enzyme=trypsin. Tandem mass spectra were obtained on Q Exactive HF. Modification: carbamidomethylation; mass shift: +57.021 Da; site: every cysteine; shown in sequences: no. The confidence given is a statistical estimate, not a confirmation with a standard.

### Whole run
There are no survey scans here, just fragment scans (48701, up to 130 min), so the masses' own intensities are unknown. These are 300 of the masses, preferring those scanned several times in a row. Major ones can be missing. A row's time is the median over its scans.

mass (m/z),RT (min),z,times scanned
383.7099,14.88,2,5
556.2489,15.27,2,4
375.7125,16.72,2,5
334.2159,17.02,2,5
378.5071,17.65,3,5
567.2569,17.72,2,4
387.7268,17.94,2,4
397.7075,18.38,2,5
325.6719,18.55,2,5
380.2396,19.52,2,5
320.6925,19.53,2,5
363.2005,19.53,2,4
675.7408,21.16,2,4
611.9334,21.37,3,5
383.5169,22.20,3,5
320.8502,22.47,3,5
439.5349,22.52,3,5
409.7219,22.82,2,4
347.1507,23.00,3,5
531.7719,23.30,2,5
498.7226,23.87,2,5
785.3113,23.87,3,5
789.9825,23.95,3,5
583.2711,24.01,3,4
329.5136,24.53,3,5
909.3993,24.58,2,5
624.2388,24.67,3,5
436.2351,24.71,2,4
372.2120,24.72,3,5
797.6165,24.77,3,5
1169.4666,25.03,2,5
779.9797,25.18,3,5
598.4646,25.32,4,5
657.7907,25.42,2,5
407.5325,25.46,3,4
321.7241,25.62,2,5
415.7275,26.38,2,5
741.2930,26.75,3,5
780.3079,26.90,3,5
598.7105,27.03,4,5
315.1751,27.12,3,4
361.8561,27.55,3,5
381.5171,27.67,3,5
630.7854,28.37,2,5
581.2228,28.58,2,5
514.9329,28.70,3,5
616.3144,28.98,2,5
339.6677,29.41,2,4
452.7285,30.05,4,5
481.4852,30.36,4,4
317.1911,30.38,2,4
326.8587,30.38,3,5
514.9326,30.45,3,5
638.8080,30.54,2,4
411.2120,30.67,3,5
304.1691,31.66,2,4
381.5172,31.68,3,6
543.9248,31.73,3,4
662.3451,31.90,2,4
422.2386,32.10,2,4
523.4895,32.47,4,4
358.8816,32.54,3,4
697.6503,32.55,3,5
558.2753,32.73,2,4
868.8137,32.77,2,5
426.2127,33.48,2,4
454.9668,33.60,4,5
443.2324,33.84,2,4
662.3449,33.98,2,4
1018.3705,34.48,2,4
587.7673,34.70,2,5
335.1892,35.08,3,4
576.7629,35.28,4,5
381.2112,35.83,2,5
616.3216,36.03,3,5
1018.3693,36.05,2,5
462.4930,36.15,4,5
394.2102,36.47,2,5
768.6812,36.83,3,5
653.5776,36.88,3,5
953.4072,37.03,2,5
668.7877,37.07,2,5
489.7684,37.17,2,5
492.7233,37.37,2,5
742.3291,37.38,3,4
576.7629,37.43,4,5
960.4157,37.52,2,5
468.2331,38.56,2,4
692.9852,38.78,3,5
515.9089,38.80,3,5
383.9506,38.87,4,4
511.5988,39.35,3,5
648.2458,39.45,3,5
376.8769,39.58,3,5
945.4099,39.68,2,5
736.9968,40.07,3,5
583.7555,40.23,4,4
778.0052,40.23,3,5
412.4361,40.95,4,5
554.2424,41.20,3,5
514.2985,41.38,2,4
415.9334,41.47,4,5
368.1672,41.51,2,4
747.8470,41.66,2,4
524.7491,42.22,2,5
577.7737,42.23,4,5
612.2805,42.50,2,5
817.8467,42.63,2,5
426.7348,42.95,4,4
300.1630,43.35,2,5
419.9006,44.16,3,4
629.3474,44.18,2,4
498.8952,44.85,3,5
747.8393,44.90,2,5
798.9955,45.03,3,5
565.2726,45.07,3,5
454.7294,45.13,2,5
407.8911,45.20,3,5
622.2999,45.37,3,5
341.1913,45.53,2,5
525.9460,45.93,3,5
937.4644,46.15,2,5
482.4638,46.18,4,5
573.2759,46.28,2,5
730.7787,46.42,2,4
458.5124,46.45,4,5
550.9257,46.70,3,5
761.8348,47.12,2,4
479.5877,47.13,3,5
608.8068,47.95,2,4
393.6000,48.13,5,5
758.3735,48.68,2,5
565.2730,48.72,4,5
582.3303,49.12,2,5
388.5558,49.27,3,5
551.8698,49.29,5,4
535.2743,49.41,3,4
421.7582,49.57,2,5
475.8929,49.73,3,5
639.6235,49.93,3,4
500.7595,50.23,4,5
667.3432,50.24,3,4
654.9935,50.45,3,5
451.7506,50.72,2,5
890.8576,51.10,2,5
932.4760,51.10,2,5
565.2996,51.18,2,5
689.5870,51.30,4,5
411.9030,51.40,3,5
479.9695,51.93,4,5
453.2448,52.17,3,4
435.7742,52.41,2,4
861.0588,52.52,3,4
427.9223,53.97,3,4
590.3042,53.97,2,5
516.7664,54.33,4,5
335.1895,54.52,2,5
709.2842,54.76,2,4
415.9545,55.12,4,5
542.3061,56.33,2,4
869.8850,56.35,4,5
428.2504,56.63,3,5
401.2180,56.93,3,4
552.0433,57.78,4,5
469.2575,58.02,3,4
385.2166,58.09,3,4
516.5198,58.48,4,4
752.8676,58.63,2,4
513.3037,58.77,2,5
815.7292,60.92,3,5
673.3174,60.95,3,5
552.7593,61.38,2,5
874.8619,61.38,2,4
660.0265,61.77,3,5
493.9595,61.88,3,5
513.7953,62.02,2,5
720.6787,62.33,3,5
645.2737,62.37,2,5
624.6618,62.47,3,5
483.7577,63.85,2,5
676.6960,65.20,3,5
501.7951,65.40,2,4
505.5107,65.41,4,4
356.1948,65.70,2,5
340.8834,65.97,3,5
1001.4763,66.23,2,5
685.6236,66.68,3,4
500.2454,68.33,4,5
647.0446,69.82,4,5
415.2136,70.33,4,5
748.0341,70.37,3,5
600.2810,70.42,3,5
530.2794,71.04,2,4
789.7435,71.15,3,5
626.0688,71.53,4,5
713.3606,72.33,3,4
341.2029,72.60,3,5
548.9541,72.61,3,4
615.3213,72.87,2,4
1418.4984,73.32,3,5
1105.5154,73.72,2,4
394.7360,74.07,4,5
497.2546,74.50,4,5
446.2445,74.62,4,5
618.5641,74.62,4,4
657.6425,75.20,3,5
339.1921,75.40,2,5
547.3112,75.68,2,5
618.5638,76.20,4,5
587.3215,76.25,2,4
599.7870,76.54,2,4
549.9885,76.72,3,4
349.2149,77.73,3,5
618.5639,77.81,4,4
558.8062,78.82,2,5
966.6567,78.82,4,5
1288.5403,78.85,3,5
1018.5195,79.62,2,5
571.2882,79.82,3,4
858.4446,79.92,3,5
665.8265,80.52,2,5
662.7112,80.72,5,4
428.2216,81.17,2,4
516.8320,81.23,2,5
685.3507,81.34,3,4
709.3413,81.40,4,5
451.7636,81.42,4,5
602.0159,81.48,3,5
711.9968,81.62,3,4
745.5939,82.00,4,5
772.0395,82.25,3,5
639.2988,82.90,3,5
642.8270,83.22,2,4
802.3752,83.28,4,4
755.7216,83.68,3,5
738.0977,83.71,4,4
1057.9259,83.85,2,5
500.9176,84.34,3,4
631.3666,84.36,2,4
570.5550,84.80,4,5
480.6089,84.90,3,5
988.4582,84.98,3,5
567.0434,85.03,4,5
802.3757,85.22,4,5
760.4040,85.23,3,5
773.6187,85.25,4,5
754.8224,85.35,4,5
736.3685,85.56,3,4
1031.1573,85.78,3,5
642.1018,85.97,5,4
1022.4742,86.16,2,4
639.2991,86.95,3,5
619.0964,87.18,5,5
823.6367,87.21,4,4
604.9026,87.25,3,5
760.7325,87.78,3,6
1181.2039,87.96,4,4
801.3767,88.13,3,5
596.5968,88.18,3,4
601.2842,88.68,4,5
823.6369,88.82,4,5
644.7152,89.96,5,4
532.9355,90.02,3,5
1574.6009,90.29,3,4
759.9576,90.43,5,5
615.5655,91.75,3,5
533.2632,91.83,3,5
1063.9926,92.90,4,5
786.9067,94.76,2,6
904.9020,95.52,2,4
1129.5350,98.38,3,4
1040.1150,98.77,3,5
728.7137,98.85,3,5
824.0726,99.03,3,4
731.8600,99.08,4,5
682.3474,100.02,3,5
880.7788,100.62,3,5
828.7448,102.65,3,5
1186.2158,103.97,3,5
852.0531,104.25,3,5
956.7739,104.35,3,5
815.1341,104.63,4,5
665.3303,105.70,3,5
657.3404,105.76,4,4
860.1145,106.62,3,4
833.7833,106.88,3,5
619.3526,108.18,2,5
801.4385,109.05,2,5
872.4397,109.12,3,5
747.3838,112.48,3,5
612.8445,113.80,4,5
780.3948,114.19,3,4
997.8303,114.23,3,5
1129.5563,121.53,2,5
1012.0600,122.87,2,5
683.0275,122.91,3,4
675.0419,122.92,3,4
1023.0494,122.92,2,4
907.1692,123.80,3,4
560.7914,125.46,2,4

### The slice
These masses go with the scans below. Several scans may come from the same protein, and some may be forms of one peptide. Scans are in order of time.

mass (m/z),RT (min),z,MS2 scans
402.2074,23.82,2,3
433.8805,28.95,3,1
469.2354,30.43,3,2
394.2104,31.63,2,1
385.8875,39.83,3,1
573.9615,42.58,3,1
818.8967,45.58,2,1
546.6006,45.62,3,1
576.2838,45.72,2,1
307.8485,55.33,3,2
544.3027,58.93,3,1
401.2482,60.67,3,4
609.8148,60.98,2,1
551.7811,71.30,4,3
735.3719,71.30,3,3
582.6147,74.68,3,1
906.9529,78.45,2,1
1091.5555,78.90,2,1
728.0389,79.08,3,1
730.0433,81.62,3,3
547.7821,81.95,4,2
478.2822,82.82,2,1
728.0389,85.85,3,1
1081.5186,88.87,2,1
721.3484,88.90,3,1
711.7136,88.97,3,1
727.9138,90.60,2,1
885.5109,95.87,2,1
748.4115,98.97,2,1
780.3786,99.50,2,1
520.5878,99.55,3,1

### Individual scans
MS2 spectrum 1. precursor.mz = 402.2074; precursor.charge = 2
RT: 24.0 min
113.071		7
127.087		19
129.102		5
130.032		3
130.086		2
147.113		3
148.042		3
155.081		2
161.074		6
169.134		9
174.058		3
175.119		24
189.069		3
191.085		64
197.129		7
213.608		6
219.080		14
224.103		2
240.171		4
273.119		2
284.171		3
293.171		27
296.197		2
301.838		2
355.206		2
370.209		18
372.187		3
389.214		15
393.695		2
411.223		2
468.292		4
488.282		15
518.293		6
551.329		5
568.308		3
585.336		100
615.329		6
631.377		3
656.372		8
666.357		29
Marked peaks: y1 +R = 175.119, y3 +VD = 389.214, y4 +V = 488.282, y5 +P = 585.336, y5^2 = 293.171, y6 +A = 656.372, b2 +M[+15.9949]A = 219.080, y2-NH3 = 273.119, y3-NH3 = 372.187, y5-NH3 = 568.308, b2-CH4SO = 155.081, a2 = 191.085, precursor-CH4SO^2 = 370.209, precursor-NH3^2 = 393.695, int. PV-CO = 169.134, int. PV = 197.129, int. PVV = 296.197, int. PVVD = 411.223
Assignment: M[+15.9949]APVVDR (high)

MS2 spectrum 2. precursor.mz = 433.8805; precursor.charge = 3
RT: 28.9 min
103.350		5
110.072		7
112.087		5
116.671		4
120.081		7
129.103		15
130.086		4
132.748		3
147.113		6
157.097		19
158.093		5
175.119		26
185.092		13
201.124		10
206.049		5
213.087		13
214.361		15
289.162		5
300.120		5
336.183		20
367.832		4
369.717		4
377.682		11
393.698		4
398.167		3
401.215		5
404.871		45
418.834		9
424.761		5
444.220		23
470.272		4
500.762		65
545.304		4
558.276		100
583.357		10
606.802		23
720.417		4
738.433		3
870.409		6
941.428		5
Marked peaks: y1 +K = 147.113, y7^2 = 444.220, y8^2 +I = 500.762, y9^2 +N[+0.9840] = 558.276, y10^2 +P = 606.802, y10^3 = 404.871, b2 +SP = 185.092, b3 +N[+0.9840] = 300.120, y1-H2O = 129.103, y1-NH3 = 130.086, y7-NH3 = 870.409, a2 = 157.097, int. PN[+0.9840] = 213.087, immonium F = 120.081
Assignment: SPN[+0.9840]IFFADIM[+15.9949]K (fairly high)

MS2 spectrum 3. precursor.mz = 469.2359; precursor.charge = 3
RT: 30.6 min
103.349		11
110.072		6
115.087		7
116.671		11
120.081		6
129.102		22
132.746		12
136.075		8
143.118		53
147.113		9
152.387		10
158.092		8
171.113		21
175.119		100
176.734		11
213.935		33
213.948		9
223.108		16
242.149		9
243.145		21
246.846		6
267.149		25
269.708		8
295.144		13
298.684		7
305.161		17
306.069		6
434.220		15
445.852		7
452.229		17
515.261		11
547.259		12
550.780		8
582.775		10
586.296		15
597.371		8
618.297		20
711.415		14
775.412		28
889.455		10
Marked peaks: y1 +R = 175.119, y6 = 775.412, y7 +N = 889.455, y9^2 +GM[+15.9949] = 547.259, y10^2 +A = 582.775, y11^2 +A = 618.297, b2 +AV = 171.113, b3 +A = 242.149, y1-NH3 = 158.092, y6-CH4SO = 711.415, y9-CH4SO^2 = 515.261, y10-CH4SO^2 = 550.780, y11-CH4SO^2 = 586.296, a2 = 143.118
Assignment: AVAAGM[+15.9949]NPM[+15.9949]DLKR (medium)

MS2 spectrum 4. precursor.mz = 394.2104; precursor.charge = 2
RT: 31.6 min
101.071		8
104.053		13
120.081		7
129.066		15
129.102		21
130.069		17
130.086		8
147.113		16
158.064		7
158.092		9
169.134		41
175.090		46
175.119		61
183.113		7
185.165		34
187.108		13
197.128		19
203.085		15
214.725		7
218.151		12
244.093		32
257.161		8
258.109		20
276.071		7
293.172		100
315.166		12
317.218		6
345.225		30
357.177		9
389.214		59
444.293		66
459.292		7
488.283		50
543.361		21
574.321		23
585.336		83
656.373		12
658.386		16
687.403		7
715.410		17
Relative to scan 1, the neutral mass is about 15.99 Da lighter. The peaks in common include scan 1's y1, y3, y4, y5, y5^2 and y6. Shifted by that mass: that scan's b2 to 203.085.
Marked peaks: y1 +R = 175.119, y3 +VD = 389.214, y4 +V = 488.283, y5 +P = 585.336, y5^2 = 293.172, y6 +A = 656.373, b2 +MA = 203.085, y1-NH3 = 158.092, a2 = 175.090, int. PV-CO = 169.134, int. PV = 197.128, immonium M = 104.053
Assignment: MAPVVDR (fairly high)
Apparently also in the isolation window: AGDVVAVR, charge 2, m/z 393.73; its peaks: b2 = 129.066, b3 = 244.093, y3 = 345.225, y4 = 444.293, y5 = 543.361, y6 = 658.386, y7 = 715.410

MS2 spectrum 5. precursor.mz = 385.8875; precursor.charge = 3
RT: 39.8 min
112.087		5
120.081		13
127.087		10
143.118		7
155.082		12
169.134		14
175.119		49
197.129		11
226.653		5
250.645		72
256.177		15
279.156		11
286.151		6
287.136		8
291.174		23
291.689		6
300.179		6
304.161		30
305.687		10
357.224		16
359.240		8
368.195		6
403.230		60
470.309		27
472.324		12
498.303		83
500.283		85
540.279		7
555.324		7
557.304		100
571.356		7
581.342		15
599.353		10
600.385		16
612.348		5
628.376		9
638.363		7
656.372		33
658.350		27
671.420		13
Marked peaks: y1 +R = 175.119, y2 +E = 304.161, y3 +V = 403.230, y4 +P = 500.283, y4^2 = 250.645, y5 +G = 557.304, y5^2 = 279.156, y6 +T = 658.350, b2 +RV = 256.177, b4 +EI = 498.303, b5 +T = 599.353, b5^2 = 300.179, b6 +G = 656.372, y2-H2O = 286.151, y2-NH3 = 287.136, y5-NH3 = 540.279, b2-NH3^2 = 120.081, b3-NH3 = 368.195, b5-H2O = 581.342, b5-H2O^2 = 291.174, b6-H2O = 638.363, a3 = 357.224, a4 = 470.309, a5 = 571.356, a6 = 628.376, int. GP-CO = 127.087, int. GP = 155.082, int. PV-CO = 169.134, int. PV = 197.129, immonium R-NH3 = 112.087
Assignment: RVEITGPVER (high)

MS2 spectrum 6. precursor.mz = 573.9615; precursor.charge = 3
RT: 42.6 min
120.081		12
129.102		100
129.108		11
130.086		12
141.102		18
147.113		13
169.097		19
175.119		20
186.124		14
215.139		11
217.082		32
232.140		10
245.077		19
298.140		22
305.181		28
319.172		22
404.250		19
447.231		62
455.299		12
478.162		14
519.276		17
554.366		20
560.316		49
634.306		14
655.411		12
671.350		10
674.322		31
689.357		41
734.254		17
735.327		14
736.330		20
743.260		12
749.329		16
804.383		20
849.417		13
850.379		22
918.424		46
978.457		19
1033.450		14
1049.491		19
Marked peaks: y1 +R = 175.119, y2 +G = 232.140, y3 +S = 319.172, y4 +Q = 447.231, y5 +I = 560.316, y6 +E = 689.357, y7 +D = 804.383, y8 +N = 918.424, b2 +GK = 186.124, b5 +GVL = 455.299, b6 +V = 554.366, b7 +T = 655.411, y6-H2O = 671.350, b2-NH3 = 169.097, int. TM[+15.9949]ND = 478.162
Assignment: GKGVLVTM[+15.9949]NDEIQSGR (high)

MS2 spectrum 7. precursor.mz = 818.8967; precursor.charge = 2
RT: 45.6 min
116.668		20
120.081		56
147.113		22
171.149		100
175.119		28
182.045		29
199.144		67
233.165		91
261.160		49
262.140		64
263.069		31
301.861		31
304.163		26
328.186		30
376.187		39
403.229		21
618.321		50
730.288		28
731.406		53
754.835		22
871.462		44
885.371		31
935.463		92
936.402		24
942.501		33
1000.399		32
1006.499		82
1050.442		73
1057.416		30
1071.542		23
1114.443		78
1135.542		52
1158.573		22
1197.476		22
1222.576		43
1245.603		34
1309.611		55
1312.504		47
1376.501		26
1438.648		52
Marked peaks: y1 +R = 175.119, y2 +E = 304.163, y3 +V = 403.229, y5 +SQ = 618.321, y6 +L = 731.406, y8 +GM[+15.9949] = 935.463, y9 +A = 1006.499, y10 +E = 1135.542, y11 +S = 1222.576, y12 +S = 1309.611, y13 +E = 1438.648, b2 +VV = 199.144, b3 +E = 328.186, y8-CH4SO = 871.462, y9-CH4SO = 942.501, y10-CH4SO = 1071.542, y11-CH4SO = 1158.573, y12-CH4SO = 1245.603, a2 = 171.149
Assignment: VVESSEAGM[+15.9949]LSQVER (high)

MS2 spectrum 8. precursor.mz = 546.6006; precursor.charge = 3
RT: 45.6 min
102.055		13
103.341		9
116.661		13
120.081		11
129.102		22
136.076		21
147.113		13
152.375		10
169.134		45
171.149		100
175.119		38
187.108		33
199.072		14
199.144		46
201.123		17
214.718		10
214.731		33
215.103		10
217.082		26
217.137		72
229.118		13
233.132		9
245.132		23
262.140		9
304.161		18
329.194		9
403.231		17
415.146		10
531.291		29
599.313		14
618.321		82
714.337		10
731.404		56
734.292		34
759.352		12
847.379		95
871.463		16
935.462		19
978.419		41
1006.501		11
Marked peaks: y1 +R = 175.119, y2 +E = 304.161, y3 +V = 403.231, y4 +Q = 531.291, y5 +S = 618.321, y6 +L = 731.404, y8 +GM[+15.9949] = 935.462, y9 +A = 1006.501, b2 +VV = 199.144, b8 = 759.352, y8-CH4SO = 871.463, a2 = 171.149, immonium E = 102.055
Assignment: VVESSEAGM[+15.9949]LSQVER isolated at M+1 (high)

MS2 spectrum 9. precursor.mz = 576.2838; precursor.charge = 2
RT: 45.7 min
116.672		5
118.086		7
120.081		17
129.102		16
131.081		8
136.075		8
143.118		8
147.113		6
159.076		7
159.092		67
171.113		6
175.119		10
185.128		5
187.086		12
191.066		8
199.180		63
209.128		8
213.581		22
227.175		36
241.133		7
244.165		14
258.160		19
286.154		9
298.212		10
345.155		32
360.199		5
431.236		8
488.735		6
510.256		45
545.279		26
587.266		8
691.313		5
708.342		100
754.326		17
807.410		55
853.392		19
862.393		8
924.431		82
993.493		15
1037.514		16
Marked peaks: y1 +R = 175.119, y3 +GQ = 360.199, y4 +A = 431.236, y5 +N = 545.279, y6 +Y = 708.342, y7 +V = 807.410, y8 +W = 993.493, b2 +SA = 159.076, b3 +W = 345.155, y2-NH3 = 286.154, y6-NH3 = 691.313, y8-NH3^2 = 488.735, a2 = 131.081, immonium Y = 136.075, immonium W = 159.092
Assignment: SAWVYNAGQR (high)

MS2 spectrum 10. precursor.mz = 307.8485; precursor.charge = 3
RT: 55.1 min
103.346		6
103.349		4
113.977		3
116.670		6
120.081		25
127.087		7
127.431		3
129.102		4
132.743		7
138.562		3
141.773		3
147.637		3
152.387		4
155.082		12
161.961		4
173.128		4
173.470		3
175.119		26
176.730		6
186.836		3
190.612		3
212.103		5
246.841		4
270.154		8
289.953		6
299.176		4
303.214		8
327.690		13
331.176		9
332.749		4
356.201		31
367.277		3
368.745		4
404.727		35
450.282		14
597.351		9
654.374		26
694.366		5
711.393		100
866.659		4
Marked peaks: y1 +R = 175.119, y2 +K = 303.214, y3 +F = 450.282, y4 +F = 597.351, y4^2 = 299.176, y5 +G = 654.374, y5^2 = 327.690, y6 +G = 711.393, y6^2 = 356.201, y7^2 +P = 404.727, y7^3 = 270.154, y6-NH3 = 694.366, int. PG-CO = 127.087, int. PG = 155.082, int. PGG = 212.103, immonium F = 120.081
Assignment: IPGGFFKR (high)

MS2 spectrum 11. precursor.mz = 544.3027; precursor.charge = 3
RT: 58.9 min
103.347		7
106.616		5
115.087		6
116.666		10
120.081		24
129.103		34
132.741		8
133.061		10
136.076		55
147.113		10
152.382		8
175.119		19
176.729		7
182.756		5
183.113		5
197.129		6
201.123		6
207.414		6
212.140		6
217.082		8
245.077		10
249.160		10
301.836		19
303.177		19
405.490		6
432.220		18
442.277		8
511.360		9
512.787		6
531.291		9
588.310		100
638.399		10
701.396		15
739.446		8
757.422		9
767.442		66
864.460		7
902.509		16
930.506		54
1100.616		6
Marked peaks: y1 +R = 175.119, y2 +Q = 303.177, y3 +E = 432.220, y4 +V = 531.291, y5 +G = 588.310, y6 +L = 701.396, y7 +Y = 864.460, b6 = 638.399, b7 +E = 767.442, b8 +Y = 930.506, b10 +LG = 1100.616, a7 = 739.446, a8 = 902.509, immonium Y = 136.076
Assignment: IIRPSAEYLGVEQR (medium)

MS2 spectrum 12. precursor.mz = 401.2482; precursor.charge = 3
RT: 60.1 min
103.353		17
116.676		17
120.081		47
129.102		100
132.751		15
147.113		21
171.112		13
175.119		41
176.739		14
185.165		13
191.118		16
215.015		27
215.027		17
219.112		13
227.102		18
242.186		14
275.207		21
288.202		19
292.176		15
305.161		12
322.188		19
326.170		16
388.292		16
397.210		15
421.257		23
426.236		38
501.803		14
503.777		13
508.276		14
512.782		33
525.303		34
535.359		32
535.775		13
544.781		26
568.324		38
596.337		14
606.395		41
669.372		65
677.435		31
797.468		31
Marked peaks: y1 +K = 147.113, y2 +K = 275.207, y3 +L = 388.292, y4 +F = 535.359, y5 +A = 606.395, y6 +A = 677.435, y9^2 +PEV = 501.803, b4 = 426.236, b5 +V = 525.303, b6 +A = 596.337, y1-H2O = 129.102, b5-NH3 = 508.276, int. PEV = 326.170, int. APEV = 397.210, immonium F = 120.081
Assignment: KAPEVAAFLKK (high)

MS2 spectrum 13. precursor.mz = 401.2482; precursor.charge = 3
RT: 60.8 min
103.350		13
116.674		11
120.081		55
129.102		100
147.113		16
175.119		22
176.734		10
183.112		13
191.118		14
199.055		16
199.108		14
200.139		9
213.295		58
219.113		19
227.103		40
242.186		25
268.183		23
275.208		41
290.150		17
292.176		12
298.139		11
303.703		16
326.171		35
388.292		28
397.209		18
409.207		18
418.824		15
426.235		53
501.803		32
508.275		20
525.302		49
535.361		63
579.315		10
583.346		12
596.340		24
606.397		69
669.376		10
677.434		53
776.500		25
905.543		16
The same precursor as scan 12. Recurring here: that scan's b6, y1, y2, y3, y4, y5, y6 and y9^2.
Marked peaks: y1 +K = 147.113, y2 +K = 275.208, y3 +L = 388.292, y4 +F = 535.361, y4^2 = 268.183, y5 +A = 606.397, y5^2 = 303.703, y6 +A = 677.434, y7 +V = 776.500, y8 +E = 905.543, y9^2 +P = 501.803, b2 +KA = 200.139, b4 +PE = 426.235, b5 +V = 525.302, b6 +A = 596.340, y1-H2O = 129.102, b2-NH3 = 183.112, b4-NH3 = 409.207, b5-NH3 = 508.275, b6-NH3 = 579.315, int. AF-CO = 191.118, int. PE-CO = 199.108, int. AF = 219.113, int. PE = 227.103, int. LK = 242.186, int. AAF = 290.150, int. APE = 298.139, int. PEV = 326.171, int. APEV = 397.209, immonium F = 120.081
Assignment: KAPEVAAFLKK (high)

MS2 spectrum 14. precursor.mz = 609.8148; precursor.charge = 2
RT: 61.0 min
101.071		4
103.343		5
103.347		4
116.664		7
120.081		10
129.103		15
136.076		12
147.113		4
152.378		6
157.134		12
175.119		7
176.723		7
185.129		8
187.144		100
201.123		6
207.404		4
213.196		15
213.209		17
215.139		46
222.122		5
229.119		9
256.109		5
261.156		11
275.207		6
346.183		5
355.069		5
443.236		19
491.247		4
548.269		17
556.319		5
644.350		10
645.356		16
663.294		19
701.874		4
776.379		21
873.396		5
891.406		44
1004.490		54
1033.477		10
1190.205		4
Marked peaks: -
Assignment: none found

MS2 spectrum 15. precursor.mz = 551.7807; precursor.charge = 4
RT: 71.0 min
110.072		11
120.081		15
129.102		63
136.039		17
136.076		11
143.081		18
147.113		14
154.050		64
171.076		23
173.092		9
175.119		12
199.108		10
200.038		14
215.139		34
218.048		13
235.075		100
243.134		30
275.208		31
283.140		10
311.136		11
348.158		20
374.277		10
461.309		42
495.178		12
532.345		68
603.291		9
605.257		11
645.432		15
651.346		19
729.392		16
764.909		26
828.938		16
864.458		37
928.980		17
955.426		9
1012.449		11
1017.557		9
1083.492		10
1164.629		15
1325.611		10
Marked peaks: y1 +K = 147.113, y2 +K = 275.208, y3 +V = 374.277, y4 +S = 461.309, y5 +A = 532.345, y6 +L = 645.432, y9 +EDQ = 1017.557, y10 +F = 1164.629, y11^2 +H = 651.346, y13^2 +GV = 729.392, y14^2 +A = 764.909, y16^2 +GA = 828.938, y17^2 +A = 864.458, y18^2 +E = 928.980, b2 +SM[+15.9949] = 235.075, b3 +I = 348.158, b6 +EAG = 605.257, y1-H2O = 129.102, b2-CH4SO = 171.076, int. AA = 143.081, int. IE-CO = 215.139, int. IE = 243.134, immonium H = 110.072, immonium F = 120.081
Assignment: SM[+15.9949]IEAGAAGVHFEDQLASVKK (high)

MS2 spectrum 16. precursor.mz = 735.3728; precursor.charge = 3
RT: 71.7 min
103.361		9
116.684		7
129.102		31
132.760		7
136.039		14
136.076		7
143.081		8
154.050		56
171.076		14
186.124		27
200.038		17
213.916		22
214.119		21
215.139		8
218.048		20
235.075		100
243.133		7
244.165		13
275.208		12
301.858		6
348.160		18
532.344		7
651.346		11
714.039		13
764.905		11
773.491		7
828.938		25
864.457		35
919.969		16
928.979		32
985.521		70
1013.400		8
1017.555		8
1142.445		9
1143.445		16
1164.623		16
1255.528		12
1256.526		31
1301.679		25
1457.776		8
Same neutral mass as scan 15, at another charge. Recurring here: that scan's y5, y9, y10, y11^2, y14^2, y16^2, y17^2 and y18^2.
Marked peaks: y2 +KK = 275.208, y5 +ASV = 532.344, y7 +QL = 773.491, y9 +ED = 1017.555, y10 +F = 1164.623, y11 +H = 1301.679, y11^2 = 651.346, y13 +GV = 1457.776, y14^2 +A = 764.905, y16^2 +GA = 828.938, y17^2 +A = 864.457, y18^2 +E = 928.979, y19^2 +I = 985.521, b2 +SM[+15.9949] = 235.075, b3 +I = 348.160, y1-H2O = 129.102, y18-H2O^2 = 919.969, b2-CH4SO = 171.076, precursor-CH4SO^3 = 714.039, int. AA = 143.081, int. IE-CO = 215.139, int. IE = 243.133
Assignment: SM[+15.9949]IEAGAAGVHFEDQLASVKK (high)

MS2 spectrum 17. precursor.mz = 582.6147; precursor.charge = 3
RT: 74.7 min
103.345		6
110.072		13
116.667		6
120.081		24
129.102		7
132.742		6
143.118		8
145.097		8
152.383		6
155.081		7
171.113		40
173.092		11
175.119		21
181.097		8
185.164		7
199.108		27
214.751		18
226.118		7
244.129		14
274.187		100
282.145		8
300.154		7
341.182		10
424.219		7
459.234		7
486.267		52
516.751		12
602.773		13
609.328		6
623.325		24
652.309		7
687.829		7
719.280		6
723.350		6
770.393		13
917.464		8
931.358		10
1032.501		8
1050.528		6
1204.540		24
Marked peaks: y1 +R = 175.119, y3^2 +FE = 226.118, y11^2 = 652.309, y12^2 +A = 687.829, y13^2 +A = 723.350, b3 +EGL = 300.154, b8 = 770.393, b3-H2O = 282.145, b5-H2O = 424.219, immonium H = 110.072, immonium F = 120.081
Assignment: EGLAAAEKHSEGNFER isolated at M+1 (fairly high)

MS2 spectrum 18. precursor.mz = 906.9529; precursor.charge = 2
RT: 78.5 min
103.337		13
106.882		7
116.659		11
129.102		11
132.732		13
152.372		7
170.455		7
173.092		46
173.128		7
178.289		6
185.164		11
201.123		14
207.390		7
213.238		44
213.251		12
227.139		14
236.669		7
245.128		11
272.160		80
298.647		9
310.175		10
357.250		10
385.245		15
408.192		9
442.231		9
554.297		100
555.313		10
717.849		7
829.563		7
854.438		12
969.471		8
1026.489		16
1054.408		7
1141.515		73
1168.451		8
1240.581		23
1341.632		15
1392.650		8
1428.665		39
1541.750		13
Marked peaks: y2 +YK = 310.175, y4 +PF = 554.297, y7 +SNV = 854.438, y8 +D = 969.471, y9 +G = 1026.489, y10 +N[+0.9840] = 1141.515, y11 +V = 1240.581, y12 +T = 1341.632, y13 +S = 1428.665, y14 +I = 1541.750, b2 +TA = 173.092, b3 +V = 272.160, b4 +I = 385.245, y1-H2O = 129.102, b6-H2O = 555.313, a4 = 357.250, int. IS-CO = 173.128, int. IS = 201.123, int. PF = 245.128, int. PFY = 408.192
Assignment: TAVISTVN[+0.9840]GDSNVPFYK (high)

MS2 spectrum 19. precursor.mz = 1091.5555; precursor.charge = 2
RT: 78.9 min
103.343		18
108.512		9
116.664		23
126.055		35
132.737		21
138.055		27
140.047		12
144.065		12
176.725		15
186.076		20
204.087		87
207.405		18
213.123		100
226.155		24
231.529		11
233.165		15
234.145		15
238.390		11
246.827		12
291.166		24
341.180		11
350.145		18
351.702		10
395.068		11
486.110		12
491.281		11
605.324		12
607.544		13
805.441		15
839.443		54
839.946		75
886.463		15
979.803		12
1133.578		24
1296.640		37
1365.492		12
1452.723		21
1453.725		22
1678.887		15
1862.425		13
Marked peaks: y2 +SK = 234.145, y3 +G = 291.166, y5 +SI = 491.281, y6 +N = 605.324, y8 +TV = 805.441, y12 = 1133.578, y13 +Y = 1296.640, b8 = 886.463, a2 = 233.165
Assignment: FLDDPKGIYGAAETVNSIGSK (fairly high)

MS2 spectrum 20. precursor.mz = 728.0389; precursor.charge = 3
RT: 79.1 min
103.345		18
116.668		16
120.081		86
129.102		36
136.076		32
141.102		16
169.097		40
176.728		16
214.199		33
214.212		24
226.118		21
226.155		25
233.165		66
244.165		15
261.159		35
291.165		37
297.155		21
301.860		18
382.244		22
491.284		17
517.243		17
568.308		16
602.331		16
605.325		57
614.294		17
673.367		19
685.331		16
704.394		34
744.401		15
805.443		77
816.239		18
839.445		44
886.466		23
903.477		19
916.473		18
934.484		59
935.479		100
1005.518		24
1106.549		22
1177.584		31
The same neutral mass as scan 19, in a different charge state and at about the same time. The peaks in common include scan 19's b8, y3, y5, y6 and y8.
Marked peaks: y3 +GSK = 291.165, y5 +SI = 491.284, y6 +N = 605.325, y7 +V = 704.394, y8 +T = 805.443, y9 +E = 934.484, y10 +A = 1005.518, b2 +FL = 261.159, b8 = 886.466, b10 +YG = 1106.549, b11 +A = 1177.584, y1-H2O = 129.102, y9-H2O = 916.473, a2 = 233.165, int. PK = 226.155, immonium F = 120.081, immonium Y = 136.076
Assignment: FLDDPKGIYGAAETVNSIGSK (high)

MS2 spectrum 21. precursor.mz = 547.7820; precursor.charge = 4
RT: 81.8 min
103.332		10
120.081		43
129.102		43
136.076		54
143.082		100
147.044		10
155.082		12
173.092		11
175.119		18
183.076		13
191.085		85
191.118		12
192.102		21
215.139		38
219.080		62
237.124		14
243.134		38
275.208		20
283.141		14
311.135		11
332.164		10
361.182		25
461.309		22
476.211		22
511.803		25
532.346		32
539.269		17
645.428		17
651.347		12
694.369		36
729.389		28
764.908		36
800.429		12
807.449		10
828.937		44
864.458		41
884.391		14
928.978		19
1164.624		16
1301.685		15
Relative to scan 15, this peptide measures about 15.99 Da lighter. Shared peaks include that scan's y6, y10, y11^2, y13^2, y14^2, y16^2, y17^2 and y18^2. Moved by the same mass: scan 15's b2 to 219.080, b3 to 332.164.
Marked peaks: y2 +KK = 275.208, y4 +SV = 461.309, y5 +A = 532.346, y6 +L = 645.428, y10 = 1164.624, y11 +H = 1301.685, y11^2 = 651.347, y13^2 +GV = 729.389, y14^2 +A = 764.908, y15^2 +A = 800.429, y16^2 +G = 828.937, y17^2 +A = 864.458, y18^2 +E = 928.978, b2 +SM = 219.080, b3 +I = 332.164, y1-H2O = 129.102, a2 = 191.085, int. AA = 143.082, int. IE-CO = 215.139, int. IE = 243.134, immonium F = 120.081
Assignment: SMIEAGAAGVHFEDQLASVKK (high)

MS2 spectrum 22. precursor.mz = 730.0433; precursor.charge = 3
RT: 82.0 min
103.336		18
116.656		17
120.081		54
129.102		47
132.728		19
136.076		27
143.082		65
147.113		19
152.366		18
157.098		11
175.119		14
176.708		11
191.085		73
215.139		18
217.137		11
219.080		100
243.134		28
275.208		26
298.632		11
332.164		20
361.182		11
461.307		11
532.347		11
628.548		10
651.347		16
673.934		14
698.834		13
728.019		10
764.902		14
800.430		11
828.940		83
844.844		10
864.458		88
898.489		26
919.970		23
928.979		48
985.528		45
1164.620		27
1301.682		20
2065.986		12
The same neutral mass as scan 21, at another charge and at about the same time. The peaks in common include scan 21's y5, y10, y11, y11^2, y15^2, y16^2, y17^2 and y18^2.
Marked peaks: y1 +K = 147.113, y2 +K = 275.208, y4 +SV = 461.307, y5 +A = 532.347, y10 = 1164.620, y11 +H = 1301.682, y11^2 = 651.347, y15^2 = 800.430, y16^2 +G = 828.940, y17^2 +A = 864.458, y18^2 +E = 928.979, y19^2 +I = 985.528, b2 +SM = 219.080, b3 +I = 332.164, y1-H2O = 129.102, y18-H2O^2 = 919.970, a2 = 191.085, int. AA = 143.082, int. GV = 157.098, int. IE-CO = 215.139, int. IE = 243.134, immonium F = 120.081
Assignment: SMIEAGAAGVHFEDQLASVKK (high)

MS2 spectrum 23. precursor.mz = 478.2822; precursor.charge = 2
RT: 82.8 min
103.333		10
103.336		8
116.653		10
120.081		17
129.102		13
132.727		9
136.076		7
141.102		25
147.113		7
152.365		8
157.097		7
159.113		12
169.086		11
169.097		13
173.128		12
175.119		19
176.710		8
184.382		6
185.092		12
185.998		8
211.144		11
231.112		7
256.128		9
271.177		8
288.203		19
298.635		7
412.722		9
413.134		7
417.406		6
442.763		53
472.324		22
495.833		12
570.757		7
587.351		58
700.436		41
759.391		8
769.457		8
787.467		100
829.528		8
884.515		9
Marked peaks: y1 +R = 175.119, y2 +L = 288.203, y4 +AL = 472.324, y5 +D = 587.351, y6 +I = 700.436, y7 +S = 787.467, y8 +P = 884.515, y8^2 = 442.763, b2 +AP = 169.097, b3 +S = 256.128, y2-NH3 = 271.177, y7-H2O = 769.457, a2 = 141.102, int. PS-CO = 157.097, int. PS = 185.092
Assignment: APSIDALLR (high)

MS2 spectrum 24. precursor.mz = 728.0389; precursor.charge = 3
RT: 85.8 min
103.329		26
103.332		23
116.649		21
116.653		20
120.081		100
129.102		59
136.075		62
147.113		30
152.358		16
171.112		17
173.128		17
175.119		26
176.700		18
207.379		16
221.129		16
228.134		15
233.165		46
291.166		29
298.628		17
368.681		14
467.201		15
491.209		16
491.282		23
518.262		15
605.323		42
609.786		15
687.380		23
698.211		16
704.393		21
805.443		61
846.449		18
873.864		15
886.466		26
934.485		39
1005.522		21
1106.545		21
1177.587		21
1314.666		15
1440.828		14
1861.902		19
Same precursor as scan 20, but 7 min later. Shared peaks include scan 20's b11, y3, y5, y6, y7, y8, y9 and y10.
Marked peaks: y1 +K = 147.113, y3 +GS = 291.166, y5 +SI = 491.282, y6 +N = 605.323, y7 +V = 704.393, y8 +T = 805.443, y9 +E = 934.485, y10 +A = 1005.522, y17^2 = 846.449, b4 = 491.209, b8 = 886.466, b10 +YG = 1106.545, b11 +A = 1177.587, y1-H2O = 129.102, a2 = 233.165, int. GI = 171.112, immonium F = 120.081, immonium Y = 136.075
Assignment: FLDDPKGIYGAAETVNSIGSK (high)

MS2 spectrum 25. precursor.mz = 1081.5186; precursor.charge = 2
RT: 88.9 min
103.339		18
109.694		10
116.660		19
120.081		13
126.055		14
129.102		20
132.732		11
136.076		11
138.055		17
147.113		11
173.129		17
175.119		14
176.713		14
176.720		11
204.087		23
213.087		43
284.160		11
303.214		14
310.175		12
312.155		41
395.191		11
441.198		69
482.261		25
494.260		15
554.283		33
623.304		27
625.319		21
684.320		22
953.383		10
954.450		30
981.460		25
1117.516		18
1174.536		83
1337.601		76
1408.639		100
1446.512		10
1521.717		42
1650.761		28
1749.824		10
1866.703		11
Marked peaks: y1 +K = 147.113, y2 +Y = 310.175, y4 +TA = 482.261, y6 +SD = 684.320, y9 +GNV = 954.450, y10 +Y = 1117.516, y11 +G = 1174.536, y12 +Y = 1337.601, y13 +A = 1408.639, y14 +I = 1521.717, y15 +E = 1650.761, y16 +V = 1749.824, y18^2 +PD = 981.460, y1-H2O = 129.102, b4-H2O = 395.191, b5-H2O = 494.260, b6-H2O = 623.304, a2 = 173.129, int. PD = 213.087, int. PDV = 312.155, int. PDVE = 441.198, int. PDVEI = 554.283, int. PDVEIA = 625.319, immonium Y = 136.076
Assignment: SLPDVEIAYGYGNVSDTAYK (high)

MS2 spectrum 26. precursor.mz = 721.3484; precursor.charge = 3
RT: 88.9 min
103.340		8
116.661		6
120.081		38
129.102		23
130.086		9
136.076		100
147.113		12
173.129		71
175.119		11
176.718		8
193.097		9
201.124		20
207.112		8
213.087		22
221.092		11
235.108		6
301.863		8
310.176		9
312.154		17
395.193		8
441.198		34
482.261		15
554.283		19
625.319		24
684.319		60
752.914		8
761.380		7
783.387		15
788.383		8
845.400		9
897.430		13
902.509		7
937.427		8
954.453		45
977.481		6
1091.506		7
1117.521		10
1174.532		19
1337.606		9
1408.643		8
Same neutral mass as scan 25, at another charge and at about the same time. Recurring here: that scan's y2, y4, y6, y9, y10, y11, y12 and y13.
Marked peaks: y1 +K = 147.113, y2 +Y = 310.176, y4 +TA = 482.261, y6 +SD = 684.319, y7 +V = 783.387, y8 +N = 897.430, y9 +G = 954.453, y10 +Y = 1117.521, y11 +G = 1174.532, y12 +Y = 1337.606, y13 +A = 1408.643, b2 +SL = 201.124, y1-H2O = 129.102, y1-NH3 = 130.086, y9-NH3 = 937.427, b4-H2O = 395.193, a2 = 173.129, int. YG-CO = 193.097, int. AY-CO = 207.112, int. PD = 213.087, int. YG = 221.092, int. AY = 235.108, int. PDV = 312.154, int. PDVE = 441.198, int. PDVEI = 554.283, int. PDVEIA = 625.319, immonium Y = 136.076
Assignment: SLPDVEIAYGYGNVSDTAYK (high)

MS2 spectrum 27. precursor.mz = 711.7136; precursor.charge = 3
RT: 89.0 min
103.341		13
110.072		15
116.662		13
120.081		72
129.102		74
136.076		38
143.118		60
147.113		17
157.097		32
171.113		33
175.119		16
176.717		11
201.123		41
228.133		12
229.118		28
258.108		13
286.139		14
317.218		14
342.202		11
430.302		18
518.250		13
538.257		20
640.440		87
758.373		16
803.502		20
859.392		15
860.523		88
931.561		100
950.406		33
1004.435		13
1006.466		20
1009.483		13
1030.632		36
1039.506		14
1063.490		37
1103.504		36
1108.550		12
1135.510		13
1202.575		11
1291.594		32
Marked peaks: y1 +K = 147.113, y3 +GL = 317.218, y4 +I = 430.302, y6 +PL = 640.440, y7 +Y = 803.502, y8 +G = 860.523, y9 +A = 931.561, y10 +V = 1030.632, b2 +GI = 171.113, b9 = 1004.435, b10 +V = 1103.504, b11 +V = 1202.575, y1-H2O = 129.102, b10-CH4SO = 1039.506, a2 = 143.118, int. GV = 157.097, int. VAG = 228.133, int. EQ = 258.108, immonium Y = 136.076
Assignment: GIEEQM[+15.9949]KN[+0.9840]GVVAGYPLIGLK (fairly high); else GIEEQ[+0.9840]M[+15.9949]KNGVVAGYPLIGLK (very low)
Too few site-determining ions to place the modification firmly.

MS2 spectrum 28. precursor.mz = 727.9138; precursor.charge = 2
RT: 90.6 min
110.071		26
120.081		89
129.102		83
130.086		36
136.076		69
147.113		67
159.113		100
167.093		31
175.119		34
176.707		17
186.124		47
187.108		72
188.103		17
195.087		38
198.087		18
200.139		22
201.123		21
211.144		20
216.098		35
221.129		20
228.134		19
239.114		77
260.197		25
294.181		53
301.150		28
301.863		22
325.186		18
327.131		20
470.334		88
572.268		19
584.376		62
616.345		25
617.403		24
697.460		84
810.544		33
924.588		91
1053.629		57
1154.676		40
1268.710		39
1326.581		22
Marked peaks: -
Assignment: not identified

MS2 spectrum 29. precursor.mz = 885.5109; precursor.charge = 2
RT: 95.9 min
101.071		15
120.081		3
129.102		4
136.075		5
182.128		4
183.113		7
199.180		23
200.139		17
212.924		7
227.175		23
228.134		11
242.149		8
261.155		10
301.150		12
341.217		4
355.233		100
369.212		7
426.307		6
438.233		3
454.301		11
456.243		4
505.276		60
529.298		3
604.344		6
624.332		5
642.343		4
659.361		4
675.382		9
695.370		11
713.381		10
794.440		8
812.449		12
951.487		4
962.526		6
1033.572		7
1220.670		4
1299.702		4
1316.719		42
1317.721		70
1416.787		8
Marked peaks: y2 +NK = 261.155, y4 +PF = 505.276, y10 = 1033.572, y13 +PSV = 1316.719, b2 +LI = 227.175, b3 +Q = 355.233, b4 +V = 454.301, y1-H2O = 129.102, y13-NH3 = 1299.702, a2 = 199.180, a4 = 426.307, int. QV-CO = 200.139, int. QV = 228.134, int. IQ = 242.149, int. IQV = 341.217, immonium Q = 101.071, immonium F = 120.081
Assignment: LIQVPSVGTSVAIPFNK (fairly high)

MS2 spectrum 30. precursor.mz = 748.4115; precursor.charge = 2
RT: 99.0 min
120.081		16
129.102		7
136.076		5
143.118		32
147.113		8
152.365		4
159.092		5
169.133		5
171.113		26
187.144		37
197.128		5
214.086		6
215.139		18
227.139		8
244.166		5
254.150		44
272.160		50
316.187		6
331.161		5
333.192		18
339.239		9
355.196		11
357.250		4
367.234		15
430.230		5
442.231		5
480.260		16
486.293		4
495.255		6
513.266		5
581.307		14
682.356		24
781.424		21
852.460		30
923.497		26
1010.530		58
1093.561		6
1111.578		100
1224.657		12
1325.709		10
Marked peaks: -
Assignment: unidentified

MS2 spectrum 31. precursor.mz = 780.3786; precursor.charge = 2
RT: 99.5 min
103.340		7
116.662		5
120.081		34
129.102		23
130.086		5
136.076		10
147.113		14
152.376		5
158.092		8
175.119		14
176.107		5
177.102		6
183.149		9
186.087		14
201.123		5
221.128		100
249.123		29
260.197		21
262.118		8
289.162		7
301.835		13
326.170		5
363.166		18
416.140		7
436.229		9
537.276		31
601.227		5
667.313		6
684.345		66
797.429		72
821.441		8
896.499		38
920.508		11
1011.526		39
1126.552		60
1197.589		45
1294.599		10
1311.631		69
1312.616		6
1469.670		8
Marked peaks: y1 +R = 175.119, y2 +N = 289.162, y3 +F = 436.229, y4 +T = 537.276, y5 +F = 684.345, y6 +L = 797.429, y7 +V = 896.499, y8 +D = 1011.526, y9 +D = 1126.552, y10 +A = 1197.589, y11 +N = 1311.631, b2 +TF = 249.123, b3 +N = 363.166, y1-NH3 = 158.092, y5-NH3 = 667.313, y11-NH3 = 1294.599, a2 = 221.128, int. NA = 186.087, int. FN = 262.118, int. NADD = 416.140, immonium F = 120.081
Assignment: TFNADDVLFTFNR (high)

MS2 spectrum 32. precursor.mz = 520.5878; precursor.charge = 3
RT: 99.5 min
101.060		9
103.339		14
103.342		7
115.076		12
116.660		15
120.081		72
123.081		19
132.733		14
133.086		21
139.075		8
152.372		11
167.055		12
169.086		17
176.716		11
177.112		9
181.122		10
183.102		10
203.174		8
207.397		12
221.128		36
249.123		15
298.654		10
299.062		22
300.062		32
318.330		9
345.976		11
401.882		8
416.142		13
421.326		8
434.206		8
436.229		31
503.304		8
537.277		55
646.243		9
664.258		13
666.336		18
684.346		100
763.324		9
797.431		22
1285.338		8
Same neutral mass as scan 31, at another charge and at about the same time. Recurring here: that scan's b2, y3, y4, y5 and y6.
Marked peaks: y3 +FNR = 436.229, y4 +T = 537.277, y5 +F = 684.346, y6 +L = 797.431, b2 +TF = 249.123, b4 +NA = 434.206, b6 +DD = 664.258, b7 +V = 763.324, y5-H2O = 666.336, b6-H2O = 646.243, a2 = 221.128, int. NADD = 416.142, immonium F = 120.081
Assignment: TFNADDVLFTFNR (high)

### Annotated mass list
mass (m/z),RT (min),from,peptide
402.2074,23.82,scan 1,M[+15.9949]APVVDR
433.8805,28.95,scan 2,SPN[+0.9840]IFFADIM[+15.9949]K
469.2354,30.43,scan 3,AVAAGM[+15.9949]NPM[+15.9949]DLKR (uncertain)
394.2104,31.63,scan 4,MAPVVDR
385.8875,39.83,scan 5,RVEITGPVER
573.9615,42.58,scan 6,GKGVLVTM[+15.9949]NDEIQSGR
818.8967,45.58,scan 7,VVESSEAGM[+15.9949]LSQVER
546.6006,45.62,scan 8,VVESSEAGM[+15.9949]LSQVER isolated at M+1
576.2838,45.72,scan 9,SAWVYNAGQR
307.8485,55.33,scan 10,IPGGFFKR
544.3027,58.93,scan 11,IIRPSAEYLGVEQR (uncertain)
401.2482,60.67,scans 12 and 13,KAPEVAAFLKK
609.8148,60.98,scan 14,unknown
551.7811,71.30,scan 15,SM[+15.9949]IEAGAAGVHFEDQLASVKK
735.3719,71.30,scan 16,SM[+15.9949]IEAGAAGVHFEDQLASVKK
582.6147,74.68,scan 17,EGLAAAEKHSEGNFER isolated at M+1
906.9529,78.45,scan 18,TAVISTVN[+0.9840]GDSNVPFYK
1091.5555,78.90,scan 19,FLDDPKGIYGAAETVNSIGSK
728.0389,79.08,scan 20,FLDDPKGIYGAAETVNSIGSK
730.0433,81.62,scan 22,SMIEAGAAGVHFEDQLASVKK
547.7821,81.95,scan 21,SMIEAGAAGVHFEDQLASVKK
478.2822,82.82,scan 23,APSIDALLR
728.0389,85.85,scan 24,FLDDPKGIYGAAETVNSIGSK
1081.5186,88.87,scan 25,SLPDVEIAYGYGNVSDTAYK
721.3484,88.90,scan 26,SLPDVEIAYGYGNVSDTAYK
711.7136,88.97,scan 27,GIEEQM[+15.9949]KN[+0.9840]GVVAGYPLIGLK (site uncertain)
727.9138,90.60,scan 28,unknown
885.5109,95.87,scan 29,LIQVPSVGTSVAIPFNK
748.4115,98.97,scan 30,unknown
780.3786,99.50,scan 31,TFNADDVLFTFNR
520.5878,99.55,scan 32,TFNADDVLFTFNR